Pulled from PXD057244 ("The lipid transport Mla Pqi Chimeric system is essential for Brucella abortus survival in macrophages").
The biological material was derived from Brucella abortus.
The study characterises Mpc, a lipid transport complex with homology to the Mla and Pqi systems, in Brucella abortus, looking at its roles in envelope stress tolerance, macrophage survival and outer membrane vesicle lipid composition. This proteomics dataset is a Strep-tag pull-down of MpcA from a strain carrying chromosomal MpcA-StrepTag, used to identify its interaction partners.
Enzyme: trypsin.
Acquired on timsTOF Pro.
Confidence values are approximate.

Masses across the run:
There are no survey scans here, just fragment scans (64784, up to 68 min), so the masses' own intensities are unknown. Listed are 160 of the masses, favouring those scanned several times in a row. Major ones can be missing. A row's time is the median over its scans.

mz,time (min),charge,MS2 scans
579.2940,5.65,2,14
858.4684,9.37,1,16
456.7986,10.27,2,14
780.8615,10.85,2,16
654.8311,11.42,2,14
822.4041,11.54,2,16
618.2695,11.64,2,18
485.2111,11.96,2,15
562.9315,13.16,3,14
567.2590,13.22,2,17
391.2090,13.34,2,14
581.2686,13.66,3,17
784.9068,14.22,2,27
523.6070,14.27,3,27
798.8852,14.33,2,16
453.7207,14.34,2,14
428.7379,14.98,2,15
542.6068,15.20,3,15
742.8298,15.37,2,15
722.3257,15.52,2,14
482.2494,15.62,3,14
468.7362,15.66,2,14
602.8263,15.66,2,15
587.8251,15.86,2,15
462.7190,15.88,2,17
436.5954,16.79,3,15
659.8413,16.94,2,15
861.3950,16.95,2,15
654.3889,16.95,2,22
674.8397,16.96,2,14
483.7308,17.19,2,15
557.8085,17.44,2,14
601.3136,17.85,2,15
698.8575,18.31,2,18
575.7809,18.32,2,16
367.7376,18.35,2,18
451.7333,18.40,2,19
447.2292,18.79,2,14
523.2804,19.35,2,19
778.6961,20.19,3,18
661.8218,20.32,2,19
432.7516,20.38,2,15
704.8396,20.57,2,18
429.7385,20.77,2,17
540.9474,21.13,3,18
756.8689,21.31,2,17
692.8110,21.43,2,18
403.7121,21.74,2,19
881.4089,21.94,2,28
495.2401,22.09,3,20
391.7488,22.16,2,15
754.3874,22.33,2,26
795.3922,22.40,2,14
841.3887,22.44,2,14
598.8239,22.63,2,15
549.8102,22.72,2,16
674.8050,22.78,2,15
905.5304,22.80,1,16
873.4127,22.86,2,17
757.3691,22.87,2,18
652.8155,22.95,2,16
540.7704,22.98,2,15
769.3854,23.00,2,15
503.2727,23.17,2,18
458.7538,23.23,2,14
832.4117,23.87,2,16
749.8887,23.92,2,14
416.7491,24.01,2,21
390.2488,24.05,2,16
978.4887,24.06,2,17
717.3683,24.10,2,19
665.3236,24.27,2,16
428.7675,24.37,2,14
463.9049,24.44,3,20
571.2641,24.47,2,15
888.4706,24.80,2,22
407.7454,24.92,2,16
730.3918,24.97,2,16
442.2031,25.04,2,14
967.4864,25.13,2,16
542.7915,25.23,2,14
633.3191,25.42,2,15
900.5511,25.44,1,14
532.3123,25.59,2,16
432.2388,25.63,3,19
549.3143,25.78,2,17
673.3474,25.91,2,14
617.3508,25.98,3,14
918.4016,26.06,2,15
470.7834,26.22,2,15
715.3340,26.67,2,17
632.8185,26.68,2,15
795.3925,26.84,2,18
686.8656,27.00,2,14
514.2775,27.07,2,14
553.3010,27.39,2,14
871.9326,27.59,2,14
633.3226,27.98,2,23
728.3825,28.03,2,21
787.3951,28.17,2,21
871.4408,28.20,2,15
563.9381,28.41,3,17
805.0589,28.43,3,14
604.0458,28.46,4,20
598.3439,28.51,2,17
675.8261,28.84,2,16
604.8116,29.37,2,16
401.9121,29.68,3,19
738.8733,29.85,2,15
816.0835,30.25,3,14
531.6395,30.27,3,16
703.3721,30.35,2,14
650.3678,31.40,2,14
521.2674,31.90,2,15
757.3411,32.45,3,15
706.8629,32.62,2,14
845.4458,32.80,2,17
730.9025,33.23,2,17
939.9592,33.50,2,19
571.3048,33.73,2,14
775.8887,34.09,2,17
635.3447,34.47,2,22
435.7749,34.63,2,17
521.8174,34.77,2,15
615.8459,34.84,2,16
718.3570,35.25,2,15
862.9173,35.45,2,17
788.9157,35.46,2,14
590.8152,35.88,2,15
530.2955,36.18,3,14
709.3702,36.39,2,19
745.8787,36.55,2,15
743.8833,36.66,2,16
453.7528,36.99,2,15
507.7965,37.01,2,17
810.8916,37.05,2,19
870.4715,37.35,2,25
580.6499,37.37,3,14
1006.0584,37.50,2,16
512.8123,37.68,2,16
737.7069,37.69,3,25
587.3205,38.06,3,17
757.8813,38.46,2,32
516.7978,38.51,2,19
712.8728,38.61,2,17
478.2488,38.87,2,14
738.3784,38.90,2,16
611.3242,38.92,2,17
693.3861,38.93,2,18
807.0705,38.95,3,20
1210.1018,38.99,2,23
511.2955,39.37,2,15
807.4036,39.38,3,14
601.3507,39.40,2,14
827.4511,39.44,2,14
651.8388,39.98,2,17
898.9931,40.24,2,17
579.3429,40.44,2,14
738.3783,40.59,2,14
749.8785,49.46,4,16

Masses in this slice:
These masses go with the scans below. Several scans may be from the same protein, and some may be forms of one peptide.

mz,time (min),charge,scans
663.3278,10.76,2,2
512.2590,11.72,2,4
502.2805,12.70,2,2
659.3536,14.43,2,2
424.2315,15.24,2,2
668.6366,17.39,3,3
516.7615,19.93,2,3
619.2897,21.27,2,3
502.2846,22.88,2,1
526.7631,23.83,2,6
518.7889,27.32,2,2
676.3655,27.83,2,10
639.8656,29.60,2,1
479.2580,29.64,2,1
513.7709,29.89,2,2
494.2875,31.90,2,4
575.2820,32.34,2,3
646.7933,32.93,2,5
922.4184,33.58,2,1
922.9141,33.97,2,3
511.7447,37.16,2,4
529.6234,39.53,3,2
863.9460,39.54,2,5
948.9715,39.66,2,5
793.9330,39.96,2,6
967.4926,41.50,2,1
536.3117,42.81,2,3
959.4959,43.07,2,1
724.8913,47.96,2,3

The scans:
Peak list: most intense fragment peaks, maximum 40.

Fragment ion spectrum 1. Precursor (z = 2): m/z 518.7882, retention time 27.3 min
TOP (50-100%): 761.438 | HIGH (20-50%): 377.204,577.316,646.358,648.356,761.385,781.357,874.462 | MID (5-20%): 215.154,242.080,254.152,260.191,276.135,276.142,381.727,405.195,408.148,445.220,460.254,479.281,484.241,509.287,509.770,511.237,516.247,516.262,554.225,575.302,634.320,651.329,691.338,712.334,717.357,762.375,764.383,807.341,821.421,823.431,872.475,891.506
Match: unknown

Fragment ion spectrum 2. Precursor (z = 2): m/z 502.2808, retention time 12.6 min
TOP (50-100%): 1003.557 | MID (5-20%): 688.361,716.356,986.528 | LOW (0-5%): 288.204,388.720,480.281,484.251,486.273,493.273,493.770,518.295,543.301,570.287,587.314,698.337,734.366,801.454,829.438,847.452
Match: RISETELR
Estimated confidence: probable
Could also be: RISETEIR (outside chance)
Fragment annotation, taking the likeliest candidate: 288.204 -> y2, 518.295 -> y4, 734.366 -> y6, 847.452 -> y7, 486.273 -> b4, 587.314 -> b5, 716.356 -> b6, 829.438 -> b7, 570.287 -> b5-NH3, 698.337 -> b6-H2O, 688.361 -> a6, 493.273 -> parent-H2O^2, 493.770 -> parent-NH3^2, 1003.557 -> parent

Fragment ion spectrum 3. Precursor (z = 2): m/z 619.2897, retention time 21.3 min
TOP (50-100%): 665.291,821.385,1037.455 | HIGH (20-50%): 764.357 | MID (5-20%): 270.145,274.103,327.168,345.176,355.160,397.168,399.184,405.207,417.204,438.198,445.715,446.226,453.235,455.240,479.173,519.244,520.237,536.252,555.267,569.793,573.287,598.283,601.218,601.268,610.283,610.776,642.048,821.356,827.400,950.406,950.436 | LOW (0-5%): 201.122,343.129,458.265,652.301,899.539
Match: SLSEGVEMTER
Estimated confidence: secure
Fragment annotation: 405.207 -> y3, 536.252 -> y4, 665.291 -> y5, 764.357 -> y6, 821.385 -> y7, 950.436 -> y8, 1037.455 -> y9, 201.122 -> b2, 417.204 -> b4, 573.287 -> b6, 270.145 -> b3-H2O, 399.184 -> b4-H2O, 555.267 -> b6-H2O, 610.283 -> parent-H2O^2, 610.776 -> parent-NH3^2, 274.103 -> internal SEG

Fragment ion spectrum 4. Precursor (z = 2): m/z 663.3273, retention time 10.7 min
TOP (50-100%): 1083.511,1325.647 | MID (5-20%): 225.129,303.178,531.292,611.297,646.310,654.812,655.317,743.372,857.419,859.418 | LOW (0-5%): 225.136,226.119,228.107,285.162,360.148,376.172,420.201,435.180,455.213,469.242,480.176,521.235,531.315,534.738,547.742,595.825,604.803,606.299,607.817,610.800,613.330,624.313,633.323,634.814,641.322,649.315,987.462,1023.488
Match: NKPENPDLDQR
Estimated confidence: secure
Fragment annotation: 303.178 -> y2, 531.292 -> y4, 646.310 -> y5, 743.372 -> y6, 857.419 -> y7, 1083.511 -> y9, 606.299 -> y10^2, 469.242 -> b4, 1023.488 -> b9, 420.201 -> y7-H2O^2, 225.136 -> b2-H2O, 226.119 -> b2-NH3, 654.812 -> parent-NH3^2, 1325.647 -> parent, 655.317 -> parent-NH3^2 isotope

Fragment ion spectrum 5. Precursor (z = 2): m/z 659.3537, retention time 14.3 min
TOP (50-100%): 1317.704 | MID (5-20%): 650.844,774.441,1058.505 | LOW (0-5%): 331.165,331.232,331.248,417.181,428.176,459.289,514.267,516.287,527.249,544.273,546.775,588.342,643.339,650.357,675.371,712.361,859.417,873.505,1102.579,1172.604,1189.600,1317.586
Match: KSDNVVSEQAIK
Estimated confidence: secure
Fragment annotation: 331.232 -> y3, 459.289 -> y4, 588.342 -> y5, 675.371 -> y6, 774.441 -> y7, 873.505 -> y8, 1102.579 -> y10, 1189.600 -> y11, 331.165 -> b3, 544.273 -> b5, 643.339 -> b6, 859.417 -> b8, 1058.505 -> b10, 428.176 -> b4-NH3, 527.249 -> b5-NH3, 712.361 -> b7-H2O, 650.357 -> parent-H2O^2, 650.844 -> parent-NH3^2, 1317.704 -> parent

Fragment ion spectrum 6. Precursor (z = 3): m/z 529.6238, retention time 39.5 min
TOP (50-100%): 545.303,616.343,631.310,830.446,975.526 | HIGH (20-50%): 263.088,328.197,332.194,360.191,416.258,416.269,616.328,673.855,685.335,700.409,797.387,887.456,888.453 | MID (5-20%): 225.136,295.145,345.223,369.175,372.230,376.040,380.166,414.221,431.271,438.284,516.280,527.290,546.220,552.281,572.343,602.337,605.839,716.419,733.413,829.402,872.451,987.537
Match: LQPVYVGDVAEAVAR
Estimated confidence: secure
Fragment annotation: 345.223 -> y3, 416.258 -> y4, 545.303 -> y5, 616.343 -> y6, 830.446 -> y8, 887.456 -> y9, 700.409 -> b6, 872.451 -> b8, 328.197 -> y3-NH3, 527.290 -> y5-H2O, 616.328 -> y12-NH3^2, 360.191 -> internal PVY, 516.280 -> internal PVYVG, 631.310 -> internal PVYVGD

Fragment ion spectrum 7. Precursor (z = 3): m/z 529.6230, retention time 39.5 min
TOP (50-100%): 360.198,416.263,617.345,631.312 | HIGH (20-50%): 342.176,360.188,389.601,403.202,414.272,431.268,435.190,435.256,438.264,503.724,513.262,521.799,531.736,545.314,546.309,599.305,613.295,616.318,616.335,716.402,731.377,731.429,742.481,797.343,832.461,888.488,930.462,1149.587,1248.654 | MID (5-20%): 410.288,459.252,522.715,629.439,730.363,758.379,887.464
Same precursor as scan 6 and at about the same time. The peaks in common include scan 6's y4, y5, y6 and y9.
Match: LQPVYVGDVAEAVAR
Estimated confidence: probable
Fragment annotation: 416.263 -> y4, 545.314 -> y5, 616.335 -> y6, 887.464 -> y9, 1149.587 -> y11, 1248.654 -> y12, 438.264 -> b4, 599.305 -> y6-NH3, 616.318 -> y12-NH3^2, 435.190 -> internal YVGD

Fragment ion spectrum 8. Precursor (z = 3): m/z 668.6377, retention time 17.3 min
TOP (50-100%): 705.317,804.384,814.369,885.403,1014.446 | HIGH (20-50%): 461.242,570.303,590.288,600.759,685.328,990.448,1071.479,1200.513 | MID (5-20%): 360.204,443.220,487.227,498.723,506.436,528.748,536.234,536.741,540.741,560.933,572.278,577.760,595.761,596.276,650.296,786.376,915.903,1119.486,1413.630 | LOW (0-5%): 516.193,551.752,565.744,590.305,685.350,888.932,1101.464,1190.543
Match: RAEAAADEAEGEVDETANR
Estimated confidence: secure
Fragment annotation: 360.204 -> y3, 461.242 -> y4, 590.288 -> y5, 705.317 -> y6, 804.384 -> y7, 990.448 -> y9, 1119.486 -> y10, 1190.543 -> y11, 595.761 -> y11^2, 570.303 -> b6, 685.328 -> b7, 814.369 -> b8, 885.403 -> b9, 1014.446 -> b10, 1071.479 -> b11, 536.234 -> b11^2, 1200.513 -> b12, 600.759 -> b12^2, 650.296 -> b13^2, 572.278 -> y5-H2O, 786.376 -> y7-H2O, 1101.464 -> y10-H2O, 498.723 -> b10-H2O^2, 536.741 -> b11^2 isotope

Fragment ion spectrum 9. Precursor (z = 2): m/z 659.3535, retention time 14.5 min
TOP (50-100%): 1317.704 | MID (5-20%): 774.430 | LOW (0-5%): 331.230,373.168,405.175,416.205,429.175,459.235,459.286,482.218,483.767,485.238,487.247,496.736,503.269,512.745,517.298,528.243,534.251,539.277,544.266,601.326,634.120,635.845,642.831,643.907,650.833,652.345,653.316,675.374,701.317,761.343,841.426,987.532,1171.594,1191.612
The same precursor as scan 5 and at about the same time. The peaks in common include scan 5's b5, y3, y4, y6 and y7.
Match: KSDNVVSEQAIK
Estimated confidence: probable
Fragment annotation: 331.230 -> y3, 459.286 -> y4, 675.374 -> y6, 774.430 -> y7, 987.532 -> y9, 544.266 -> b5, 1171.594 -> b11, 485.238 -> b9-H2O^2, 650.833 -> parent-NH3^2

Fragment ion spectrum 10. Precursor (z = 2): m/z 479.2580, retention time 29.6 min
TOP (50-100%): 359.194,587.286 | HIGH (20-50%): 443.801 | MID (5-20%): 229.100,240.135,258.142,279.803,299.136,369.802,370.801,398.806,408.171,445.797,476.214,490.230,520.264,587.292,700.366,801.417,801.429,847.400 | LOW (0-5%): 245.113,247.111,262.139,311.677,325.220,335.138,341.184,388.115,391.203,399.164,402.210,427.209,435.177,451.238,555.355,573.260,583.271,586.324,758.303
Match: GVTIPMPDK
Estimated confidence: secure
Fragment annotation: 262.139 -> y2, 359.194 -> y3, 490.230 -> y4, 587.286 -> y5, 700.366 -> y6, 801.417 -> y7, 258.142 -> b3, 245.113 -> y2-NH3, 341.184 -> y3-H2O, 240.135 -> b3-H2O, 229.100 -> internal PM

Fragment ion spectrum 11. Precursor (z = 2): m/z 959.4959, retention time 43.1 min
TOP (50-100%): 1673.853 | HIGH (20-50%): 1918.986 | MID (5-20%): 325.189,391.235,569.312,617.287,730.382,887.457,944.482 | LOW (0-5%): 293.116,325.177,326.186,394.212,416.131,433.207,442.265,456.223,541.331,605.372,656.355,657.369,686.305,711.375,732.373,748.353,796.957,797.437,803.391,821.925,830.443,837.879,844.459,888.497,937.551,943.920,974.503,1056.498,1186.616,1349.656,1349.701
Match: LMPGGIYELGGPDVQPFK
Estimated confidence: probable
Fragment annotation: 391.235 -> y3, 830.443 -> y7, 887.457 -> y8, 944.482 -> y9, 1186.616 -> y11, 1349.656 -> y12, 1673.853 -> y16, 456.223 -> b5, 569.312 -> b6, 732.373 -> b7, 974.503 -> b9, 325.189 -> internal VQP

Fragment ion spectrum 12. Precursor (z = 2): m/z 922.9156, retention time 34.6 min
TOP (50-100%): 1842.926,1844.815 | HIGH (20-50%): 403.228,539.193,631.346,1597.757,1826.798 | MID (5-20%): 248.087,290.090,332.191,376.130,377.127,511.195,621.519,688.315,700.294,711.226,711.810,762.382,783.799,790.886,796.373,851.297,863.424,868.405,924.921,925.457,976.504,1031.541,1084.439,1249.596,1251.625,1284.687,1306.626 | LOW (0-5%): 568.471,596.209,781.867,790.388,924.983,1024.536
Match: SC[Carbamidomethyl]QYGN[Deamidated]GTLTMDIAGAGK
Estimated confidence: secure
Fragment annotation: 332.191 -> y4, 403.228 -> y5, 631.346 -> y7, 762.382 -> y8, 863.424 -> y9, 976.504 -> y10, 1249.596 -> y13, 1306.626 -> y14, 1597.757 -> y16, 376.130 -> b3, 539.193 -> b4, 596.209 -> b5, 711.226 -> b6, 790.388 -> y16-H2O^2, 851.297 -> b8-H2O, 511.195 -> a4, 1844.815 -> parent, 790.886 -> y16-H2O^2 isotope

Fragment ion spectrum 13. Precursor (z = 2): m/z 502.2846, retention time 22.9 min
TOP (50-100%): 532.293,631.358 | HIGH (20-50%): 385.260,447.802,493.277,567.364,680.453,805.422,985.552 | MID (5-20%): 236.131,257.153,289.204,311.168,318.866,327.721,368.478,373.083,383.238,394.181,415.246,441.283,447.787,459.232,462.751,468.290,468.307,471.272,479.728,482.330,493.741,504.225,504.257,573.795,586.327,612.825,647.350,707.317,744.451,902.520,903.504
Match: TGTIVM[Oxidation]PIR
Estimated confidence: secure
Fragment annotation: 385.260 -> y3, 532.293 -> y4, 631.358 -> y5, 744.451 -> y6, 902.520 -> y8, 567.364 -> y5-CH4SO, 680.453 -> y6-CH4SO, 493.277 -> parent-H2O^2

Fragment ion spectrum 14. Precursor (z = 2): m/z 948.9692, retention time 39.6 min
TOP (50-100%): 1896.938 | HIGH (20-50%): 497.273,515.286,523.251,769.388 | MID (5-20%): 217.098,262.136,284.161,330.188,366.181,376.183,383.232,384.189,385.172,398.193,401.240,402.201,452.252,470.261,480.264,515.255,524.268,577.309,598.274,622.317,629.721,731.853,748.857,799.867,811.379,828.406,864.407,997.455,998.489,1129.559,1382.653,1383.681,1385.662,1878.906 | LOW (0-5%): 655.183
Match: VSITNPDTATQFVFNDK
Estimated confidence: secure
Fragment annotation: 262.136 -> y2, 376.183 -> y3, 523.251 -> y4, 622.317 -> y5, 769.388 -> y6, 998.489 -> y8, 1382.653 -> y12, 748.857 -> y13^2, 401.240 -> b4, 515.286 -> b5, 828.406 -> b8, 383.232 -> b4-H2O, 497.273 -> b5-H2O, 811.379 -> b8-NH3, 1896.938 -> parent, 385.172 -> internal PDTA, 402.201 -> internal TATQ

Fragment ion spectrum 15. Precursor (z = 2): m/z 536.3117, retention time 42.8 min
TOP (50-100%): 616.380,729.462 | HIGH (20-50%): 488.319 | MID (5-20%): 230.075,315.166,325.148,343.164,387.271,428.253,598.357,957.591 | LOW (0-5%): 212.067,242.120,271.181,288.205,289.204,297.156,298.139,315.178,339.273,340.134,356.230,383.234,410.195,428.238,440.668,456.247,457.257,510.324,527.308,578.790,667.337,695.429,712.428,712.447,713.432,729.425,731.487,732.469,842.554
Match: not identified

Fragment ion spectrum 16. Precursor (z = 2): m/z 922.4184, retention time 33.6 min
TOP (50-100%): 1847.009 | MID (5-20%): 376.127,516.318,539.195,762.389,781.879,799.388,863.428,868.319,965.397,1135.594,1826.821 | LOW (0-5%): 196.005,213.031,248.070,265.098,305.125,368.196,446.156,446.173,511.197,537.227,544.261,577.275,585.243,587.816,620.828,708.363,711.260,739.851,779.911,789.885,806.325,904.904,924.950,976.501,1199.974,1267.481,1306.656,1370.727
Relative to scan 12, the neutral mass is about 0.99 Da lighter. Shared peaks include scan 12's b3, b4, y8, y9 and y10.
Match: SC[Carbamidomethyl]QYGNGTLTMDIAGAGK
Estimated confidence: probable
Fragment annotation: 516.318 -> y6, 762.389 -> y8, 863.428 -> y9, 976.501 -> y10, 248.070 -> b2, 376.127 -> b3, 539.195 -> b4, 868.319 -> b8, 789.885 -> y16-H2O^2, 511.197 -> a4

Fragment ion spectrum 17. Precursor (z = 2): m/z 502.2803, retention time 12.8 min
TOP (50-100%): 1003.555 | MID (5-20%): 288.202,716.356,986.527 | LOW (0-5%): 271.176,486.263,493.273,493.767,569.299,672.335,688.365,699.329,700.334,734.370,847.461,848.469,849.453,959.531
The same precursor as scan 2 and at about the same time. The peaks in common include that scan's b4, b6, y2, y6 and y7.
Match: RISETELR
Estimated confidence: probable
Could also be: RISETEIR (outside chance)
Fragment annotation, taking the likeliest candidate: 288.202 -> y2, 734.370 -> y6, 847.461 -> y7, 486.263 -> b4, 716.356 -> b6, 271.176 -> y2-NH3, 569.299 -> b5-H2O, 699.329 -> b6-NH3, 688.365 -> a6, 493.273 -> parent-H2O^2, 493.767 -> parent-NH3^2, 1003.555 -> parent

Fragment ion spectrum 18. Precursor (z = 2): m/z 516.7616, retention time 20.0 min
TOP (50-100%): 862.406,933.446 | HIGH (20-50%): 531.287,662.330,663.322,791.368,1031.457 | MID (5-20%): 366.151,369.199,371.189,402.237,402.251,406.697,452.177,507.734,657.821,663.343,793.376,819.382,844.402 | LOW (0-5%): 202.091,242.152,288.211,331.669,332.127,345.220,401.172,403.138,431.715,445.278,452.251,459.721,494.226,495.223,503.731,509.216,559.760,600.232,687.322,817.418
Match: VAAEMENLR
Estimated confidence: secure
Fragment annotation: 402.251 -> y3, 531.287 -> y4, 662.330 -> y5, 331.669 -> y5^2, 791.368 -> y6, 862.406 -> y7, 431.715 -> y7^2, 933.446 -> y8, 242.152 -> b3, 371.189 -> b4, 844.402 -> y7-H2O, 332.127 -> internal AEM

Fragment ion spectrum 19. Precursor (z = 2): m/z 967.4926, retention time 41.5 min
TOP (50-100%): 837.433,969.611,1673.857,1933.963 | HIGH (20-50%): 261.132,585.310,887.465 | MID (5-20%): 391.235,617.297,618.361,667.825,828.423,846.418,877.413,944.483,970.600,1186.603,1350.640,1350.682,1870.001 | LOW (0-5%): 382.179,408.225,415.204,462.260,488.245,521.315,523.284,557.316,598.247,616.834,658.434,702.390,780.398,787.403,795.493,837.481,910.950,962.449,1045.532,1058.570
Compared with scan 11, this peptide measures about 15.99 Da heavier. Recurring here: scan 11's y3, y8, y9, y11 and y16. Moved by the same mass: that scan's b6 to 585.310.
Match: LM[Oxidation]PGGIYELGGPDVQPFK
Estimated confidence: secure
Fragment annotation: 391.235 -> y3, 618.361 -> y5, 887.465 -> y8, 944.483 -> y9, 1186.603 -> y11, 1673.857 -> y16, 837.433 -> y16^2, 910.950 -> y17^2, 415.204 -> b4, 585.310 -> b6, 877.413 -> b8, 780.398 -> y15-NH3^2, 828.423 -> y16-H2O^2, 408.225 -> b5-CH4SO, 557.316 -> a6, 617.297 -> internal PGGIYE

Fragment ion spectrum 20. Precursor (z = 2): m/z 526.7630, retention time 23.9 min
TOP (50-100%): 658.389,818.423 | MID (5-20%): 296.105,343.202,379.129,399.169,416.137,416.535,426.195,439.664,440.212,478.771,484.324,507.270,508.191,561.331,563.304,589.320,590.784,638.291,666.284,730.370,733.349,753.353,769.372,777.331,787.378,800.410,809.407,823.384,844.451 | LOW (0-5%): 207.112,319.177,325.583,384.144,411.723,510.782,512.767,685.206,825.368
Match: AYC[Carbamidomethyl]PSVSLR
Estimated confidence: probable
Fragment annotation: 561.331 -> y5, 658.389 -> y6, 818.423 -> y7, 800.410 -> y7-H2O, 207.112 -> a2

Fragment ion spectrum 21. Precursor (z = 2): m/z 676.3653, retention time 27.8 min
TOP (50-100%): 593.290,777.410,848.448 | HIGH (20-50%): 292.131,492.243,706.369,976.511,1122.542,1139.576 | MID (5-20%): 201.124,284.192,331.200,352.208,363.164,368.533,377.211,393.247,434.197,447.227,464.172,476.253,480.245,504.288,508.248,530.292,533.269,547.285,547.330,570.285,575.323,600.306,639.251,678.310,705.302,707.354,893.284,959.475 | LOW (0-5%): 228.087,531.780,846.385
Match: VIYQAALTDTTR
Estimated confidence: secure
Fragment annotation: 377.211 -> y3, 492.243 -> y4, 593.290 -> y5, 706.369 -> y6, 777.410 -> y7, 848.448 -> y8, 976.511 -> y9, 1139.576 -> y10, 570.285 -> y10^2, 504.288 -> b4, 575.323 -> b5, 959.475 -> y9-NH3, 480.245 -> y9-NH3^2, 1122.542 -> y10-NH3, 292.131 -> internal YQ, 363.164 -> internal YQA, 476.253 -> internal IYQA

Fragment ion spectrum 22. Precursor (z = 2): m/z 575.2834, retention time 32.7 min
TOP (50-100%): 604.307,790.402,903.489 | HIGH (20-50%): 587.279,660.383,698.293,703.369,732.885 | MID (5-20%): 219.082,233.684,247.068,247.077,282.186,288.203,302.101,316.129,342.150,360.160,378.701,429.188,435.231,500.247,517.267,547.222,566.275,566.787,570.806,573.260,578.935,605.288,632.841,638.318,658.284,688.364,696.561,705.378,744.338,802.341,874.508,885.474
Match: DMLSVSDNLR
Estimated confidence: secure
Fragment annotation: 288.203 -> y2, 517.267 -> y4, 604.307 -> y5, 703.369 -> y6, 790.402 -> y7, 903.489 -> y8, 247.077 -> b2, 360.160 -> b3, 500.247 -> y4-NH3, 587.279 -> y5-NH3, 885.474 -> y8-H2O, 342.150 -> b3-H2O, 429.188 -> b4-H2O, 219.082 -> a2, 566.275 -> parent-H2O^2

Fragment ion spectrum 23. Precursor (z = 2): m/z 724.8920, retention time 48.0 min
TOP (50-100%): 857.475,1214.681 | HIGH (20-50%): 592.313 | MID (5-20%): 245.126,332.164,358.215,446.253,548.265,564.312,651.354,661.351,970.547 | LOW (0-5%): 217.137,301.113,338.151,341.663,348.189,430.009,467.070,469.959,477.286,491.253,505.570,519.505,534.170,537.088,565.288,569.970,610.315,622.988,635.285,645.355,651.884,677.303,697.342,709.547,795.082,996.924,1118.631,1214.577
Match: FSPFLPVIGGGETK
Estimated confidence: secure
Fragment annotation: 491.253 -> y5, 548.265 -> y6, 661.351 -> y7, 857.475 -> y9, 970.547 -> y10, 1214.681 -> y12, 651.354 -> y13^2, 332.164 -> b3, 592.313 -> b5, 245.126 -> internal PF, 301.113 -> internal GGGE, 358.215 -> internal PFL

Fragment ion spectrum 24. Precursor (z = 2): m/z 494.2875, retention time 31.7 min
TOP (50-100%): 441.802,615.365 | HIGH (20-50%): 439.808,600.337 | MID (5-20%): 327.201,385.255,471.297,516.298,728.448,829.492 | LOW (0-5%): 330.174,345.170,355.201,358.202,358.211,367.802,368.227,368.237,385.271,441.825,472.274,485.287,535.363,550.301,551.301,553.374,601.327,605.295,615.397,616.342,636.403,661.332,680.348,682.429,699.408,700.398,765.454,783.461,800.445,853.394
Relative to scan 13, this peptide measures about 15.99 Da lighter. The peaks in common include scan 13's y3. Moved by the same mass: that scan's y4 to 516.298, y5 to 615.365, y6 to 728.448.
Match: TGTIVMPIR
Estimated confidence: secure
Fragment annotation: 385.255 -> y3, 516.298 -> y4, 615.365 -> y5, 728.448 -> y6, 829.492 -> y7, 472.274 -> b5, 368.227 -> y3-NH3, 355.201 -> b4-H2O, 485.287 -> parent-H2O^2
Probably co-isolated: KPLTIETVEIGGPK, charge 3, m/z 494.62; its peaks: 600.337 -> y6, 699.408 -> y7, 783.461 -> b7, 800.445 -> y8

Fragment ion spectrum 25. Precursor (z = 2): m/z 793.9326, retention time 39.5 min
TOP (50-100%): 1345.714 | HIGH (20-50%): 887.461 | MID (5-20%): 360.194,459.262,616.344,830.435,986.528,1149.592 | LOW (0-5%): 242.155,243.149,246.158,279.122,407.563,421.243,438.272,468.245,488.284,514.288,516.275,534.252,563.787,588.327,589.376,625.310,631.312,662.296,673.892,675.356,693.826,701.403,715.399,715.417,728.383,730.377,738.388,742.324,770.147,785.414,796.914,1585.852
The same neutral mass as scan 6, at another charge and at about the same time. Shared peaks include that scan's y6, y8 and y9.
Match: LQPVYVGDVAEAVAR
Estimated confidence: secure
Fragment annotation: 246.158 -> y2, 616.344 -> y6, 715.417 -> y7, 830.435 -> y8, 887.461 -> y9, 986.528 -> y10, 1149.592 -> y11, 1345.714 -> y13, 438.272 -> b4, 728.383 -> y14-H2O^2, 421.243 -> b4-NH3, 785.414 -> parent-NH3^2, 360.194 -> internal PVY, 459.262 -> internal PVYV, 631.312 -> internal PVYVGD

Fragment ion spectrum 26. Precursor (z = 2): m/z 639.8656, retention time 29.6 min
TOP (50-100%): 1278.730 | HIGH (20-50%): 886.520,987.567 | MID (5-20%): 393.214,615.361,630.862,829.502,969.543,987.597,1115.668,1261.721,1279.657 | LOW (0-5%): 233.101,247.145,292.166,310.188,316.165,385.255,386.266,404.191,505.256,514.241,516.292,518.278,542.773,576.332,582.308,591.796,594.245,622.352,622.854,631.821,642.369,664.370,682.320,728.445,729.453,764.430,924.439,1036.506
Compared with scan 24, this peptide measures about 291.16 Da heavier. Shared peaks include that scan's y3, y4, y5, y6 and y7.
Match: YKTGTIVMPIR
Estimated confidence: secure
Fragment annotation: 385.255 -> y3, 516.292 -> y4, 615.361 -> y5, 728.445 -> y6, 829.502 -> y7, 886.520 -> y8, 987.567 -> y9, 1115.668 -> y10, 292.166 -> b2, 393.214 -> b3, 664.370 -> b6, 969.543 -> y9-H2O, 630.862 -> parent-H2O^2, 1278.730 -> parent

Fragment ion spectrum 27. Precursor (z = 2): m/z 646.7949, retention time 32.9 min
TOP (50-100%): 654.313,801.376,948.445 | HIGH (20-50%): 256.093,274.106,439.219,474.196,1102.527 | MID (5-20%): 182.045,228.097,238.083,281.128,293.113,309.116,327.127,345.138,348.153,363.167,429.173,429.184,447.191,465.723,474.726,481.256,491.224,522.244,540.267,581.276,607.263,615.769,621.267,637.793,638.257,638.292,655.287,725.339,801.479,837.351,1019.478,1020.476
Match: DGTAFFNTYEK
Estimated confidence: secure
Fragment annotation: 439.219 -> y3, 540.267 -> y4, 654.313 -> y5, 801.376 -> y6, 948.445 -> y7, 474.726 -> y7^2, 1019.478 -> y8, 274.106 -> b3, 345.138 -> b4, 465.723 -> y7-H2O^2, 1102.527 -> y9-H2O, 256.093 -> b3-H2O, 327.127 -> b4-H2O, 474.196 -> b5-H2O, 621.267 -> b6-H2O, 837.351 -> b8-NH3, 637.793 -> parent-H2O^2, 638.292 -> parent-NH3^2, 293.113 -> internal YE, 363.167 -> internal FNT

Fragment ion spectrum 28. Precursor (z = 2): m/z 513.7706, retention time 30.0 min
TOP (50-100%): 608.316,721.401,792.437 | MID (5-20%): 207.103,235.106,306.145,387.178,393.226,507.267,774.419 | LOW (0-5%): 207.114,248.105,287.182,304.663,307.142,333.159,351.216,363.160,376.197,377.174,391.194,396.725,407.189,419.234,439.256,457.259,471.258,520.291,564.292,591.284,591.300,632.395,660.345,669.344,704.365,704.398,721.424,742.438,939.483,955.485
Match: AYAITNFAR
Estimated confidence: secure
Fragment annotation: 393.226 -> y3, 507.267 -> y4, 608.316 -> y5, 304.663 -> y5^2, 721.401 -> y6, 792.437 -> y7, 396.725 -> y7^2, 955.485 -> y8, 235.106 -> b2, 306.145 -> b3, 419.234 -> b4, 376.197 -> y3-NH3, 591.284 -> y5-NH3, 704.365 -> y6-NH3, 774.419 -> y7-H2O, 207.114 -> a2, 333.159 -> internal NFA

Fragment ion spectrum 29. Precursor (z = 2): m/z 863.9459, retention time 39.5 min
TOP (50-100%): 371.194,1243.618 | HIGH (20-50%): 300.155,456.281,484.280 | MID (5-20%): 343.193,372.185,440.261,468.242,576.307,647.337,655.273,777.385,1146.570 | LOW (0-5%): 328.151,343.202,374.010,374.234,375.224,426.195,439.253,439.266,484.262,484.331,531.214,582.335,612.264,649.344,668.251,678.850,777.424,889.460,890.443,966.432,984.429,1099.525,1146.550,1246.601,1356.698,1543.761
Match: ALDAIPADALEADSNLK
Estimated confidence: secure
Fragment annotation: 374.234 -> y3, 576.307 -> y5, 647.337 -> y6, 889.460 -> y8, 1146.570 -> y11, 1243.618 -> y12, 1356.698 -> y13, 678.850 -> y13^2, 300.155 -> b3, 371.194 -> b4, 484.280 -> b5, 456.281 -> a5, 468.242 -> internal PADAL

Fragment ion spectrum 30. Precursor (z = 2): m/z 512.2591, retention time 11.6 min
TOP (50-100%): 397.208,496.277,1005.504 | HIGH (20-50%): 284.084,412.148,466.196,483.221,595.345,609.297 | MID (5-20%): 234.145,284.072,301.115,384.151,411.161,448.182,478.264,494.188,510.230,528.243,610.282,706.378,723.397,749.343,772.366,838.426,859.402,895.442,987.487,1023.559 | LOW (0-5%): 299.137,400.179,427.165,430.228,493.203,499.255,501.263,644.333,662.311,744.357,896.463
Match: QGDQVVYSK
Estimated confidence: secure
Fragment annotation: 234.145 -> y2, 397.208 -> y3, 496.277 -> y4, 595.345 -> y5, 723.397 -> y6, 838.426 -> y7, 895.442 -> y8, 301.115 -> b3, 528.243 -> b5, 478.264 -> y4-H2O, 706.378 -> y6-NH3, 284.084 -> b3-NH3, 411.161 -> b4-H2O, 412.148 -> b4-NH3, 510.230 -> b5-H2O, 609.297 -> b6-H2O, 610.282 -> b6-NH3, 772.366 -> b7-H2O, 859.402 -> b8-H2O, 400.179 -> internal GDQV

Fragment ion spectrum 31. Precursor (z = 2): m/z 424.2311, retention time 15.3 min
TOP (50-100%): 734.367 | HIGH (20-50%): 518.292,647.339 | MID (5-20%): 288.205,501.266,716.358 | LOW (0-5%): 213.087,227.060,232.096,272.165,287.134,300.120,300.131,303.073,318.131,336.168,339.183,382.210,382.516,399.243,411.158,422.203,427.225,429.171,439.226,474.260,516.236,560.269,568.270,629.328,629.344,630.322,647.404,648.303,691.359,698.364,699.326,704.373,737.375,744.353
Against scan 2, the neutral mass is about 156.10 Da lighter. Recurring here: that scan's y2, y4 and y6.
Match: ISETELR
Estimated confidence: probable
Could also be: ISETEIR (outside chance)
Fragment annotation, taking the likeliest candidate: 288.205 -> y2, 518.292 -> y4, 647.339 -> y5, 734.367 -> y6, 501.266 -> y4-NH3, 629.328 -> y5-H2O, 630.322 -> y5-NH3, 716.358 -> y6-H2O, 300.120 -> internal SET-H2O, 318.131 -> internal SET

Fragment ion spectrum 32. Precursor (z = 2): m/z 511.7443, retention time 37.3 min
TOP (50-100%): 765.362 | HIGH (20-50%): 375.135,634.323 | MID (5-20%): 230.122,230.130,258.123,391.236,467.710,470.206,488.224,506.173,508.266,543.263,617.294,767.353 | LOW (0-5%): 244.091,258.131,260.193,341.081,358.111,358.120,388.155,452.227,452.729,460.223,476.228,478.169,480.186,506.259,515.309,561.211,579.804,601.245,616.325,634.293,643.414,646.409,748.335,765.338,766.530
Match: AWMQDMLK
Estimated confidence: secure
Fragment annotation: 260.193 -> y2, 391.236 -> y3, 506.259 -> y4, 634.323 -> y5, 765.362 -> y6, 476.228 -> y7^2, 258.123 -> b2, 617.294 -> y5-NH3, 748.335 -> y6-NH3, 467.710 -> y7-NH3^2, 230.130 -> a2, 244.091 -> internal QD, 375.135 -> internal MQD, 506.173 -> internal MQDM, 561.211 -> internal WMQD

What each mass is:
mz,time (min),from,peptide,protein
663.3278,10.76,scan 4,NKPENPDLDQR,grpE
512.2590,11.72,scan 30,QGDQVVYSK,"Lipoprotein, hypothetical (Q57EN5)"
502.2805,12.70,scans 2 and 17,RISETELR,"Lipoprotein, hypothetical (Q57EN5)"
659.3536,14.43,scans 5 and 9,KSDNVVSEQAIK,NADH-ubiquinone oxidoreductase 39 kd subunit (Q2YJP7)
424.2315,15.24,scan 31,ISETELR,"Lipoprotein, hypothetical (Q57EN5)"
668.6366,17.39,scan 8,RAEAAADEAEGEVDETANR,grpE
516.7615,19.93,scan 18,VAAEMENLR,grpE
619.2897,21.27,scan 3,SLSEGVEMTER,grpE
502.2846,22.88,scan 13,TGTIVM[Oxidation]PIR,"Lipoprotein, hypothetical (Q57EN5)"
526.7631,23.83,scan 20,AYC[Carbamidomethyl]PSVSLR,"Lipoprotein, hypothetical (Q57EN5)"
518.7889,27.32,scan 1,unknown,-
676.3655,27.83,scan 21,VIYQAALTDTTR,"Lipoprotein, hypothetical (Q57EN5)"
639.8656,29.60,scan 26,YKTGTIVMPIR,"Lipoprotein, hypothetical (Q57EN5)"
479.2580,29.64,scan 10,GVTIPMPDK,"Lipoprotein, hypothetical (Q57EN5)"
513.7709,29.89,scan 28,AYAITNFAR,grpE
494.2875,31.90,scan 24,TGTIVMPIR,"Lipoprotein, hypothetical (Q57EN5)"
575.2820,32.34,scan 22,DMLSVSDNLR,grpE
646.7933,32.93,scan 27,DGTAFFNTYEK,"Lipoprotein, hypothetical (Q57EN5)"
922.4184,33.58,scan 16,SC[Carbamidomethyl]QYGNGTLTMDIAGAGK,"Lipoprotein, hypothetical (Q57EN5)"
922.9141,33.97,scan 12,SC[Carbamidomethyl]QYGN[Deamidated]GTLTMDIAGAGK,"Lipoprotein, hypothetical (Q57EN5)"
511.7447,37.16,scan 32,AWMQDMLK,NADH-ubiquinone oxidoreductase 39 kd subunit (Q2YJP7)
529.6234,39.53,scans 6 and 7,LQPVYVGDVAEAVAR,NADH-ubiquinone oxidoreductase 39 kd subunit (Q2YJP7)
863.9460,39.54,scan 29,ALDAIPADALEADSNLK,grpE
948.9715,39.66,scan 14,VSITNPDTATQFVFNDK,"Lipoprotein, hypothetical (Q57EN5)"
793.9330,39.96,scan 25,LQPVYVGDVAEAVAR,NADH-ubiquinone oxidoreductase 39 kd subunit (Q2YJP7)
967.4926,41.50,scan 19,LM[Oxidation]PGGIYELGGPDVQPFK,NADH-ubiquinone oxidoreductase 39 kd subunit (Q2YJP7)
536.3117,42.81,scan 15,unknown,-
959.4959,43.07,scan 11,LMPGGIYELGGPDVQPFK,NADH-ubiquinone oxidoreductase 39 kd subunit (Q2YJP7)
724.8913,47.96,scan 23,FSPFLPVIGGGETK,NADH-ubiquinone oxidoreductase 39 kd subunit (Q2YJP7)

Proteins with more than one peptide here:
- Scans 2, 10, 12, 13, 14, 16, 17, 20, 21, 24, 26, 27, 30 and 31: 11 peptides of Lipoprotein, hypothetical (BruAb1_0508, Q57EN5). These scans cover residues 49-76, 85-114, 121-131, 136-144 and 150-175 of its 192 residues.
- Scans 3, 4, 8, 18, 22, 28 and 29: 7 peptides of Protein GrpE (grpE, Q57FK5). These scans cover residues 6-16, 39-57, 75-83, 95-113 and 115-142 of its 226 residues.
- Scans 5, 6, 7, 9, 11, 19, 23, 25 and 32: 5 peptides of NADH-ubiquinone oxidoreductase 39 kd subunit (BAB2_1002, Q2YJP7). These scans cover residues 180-208, 214-239 and 279-290 of its 328 residues.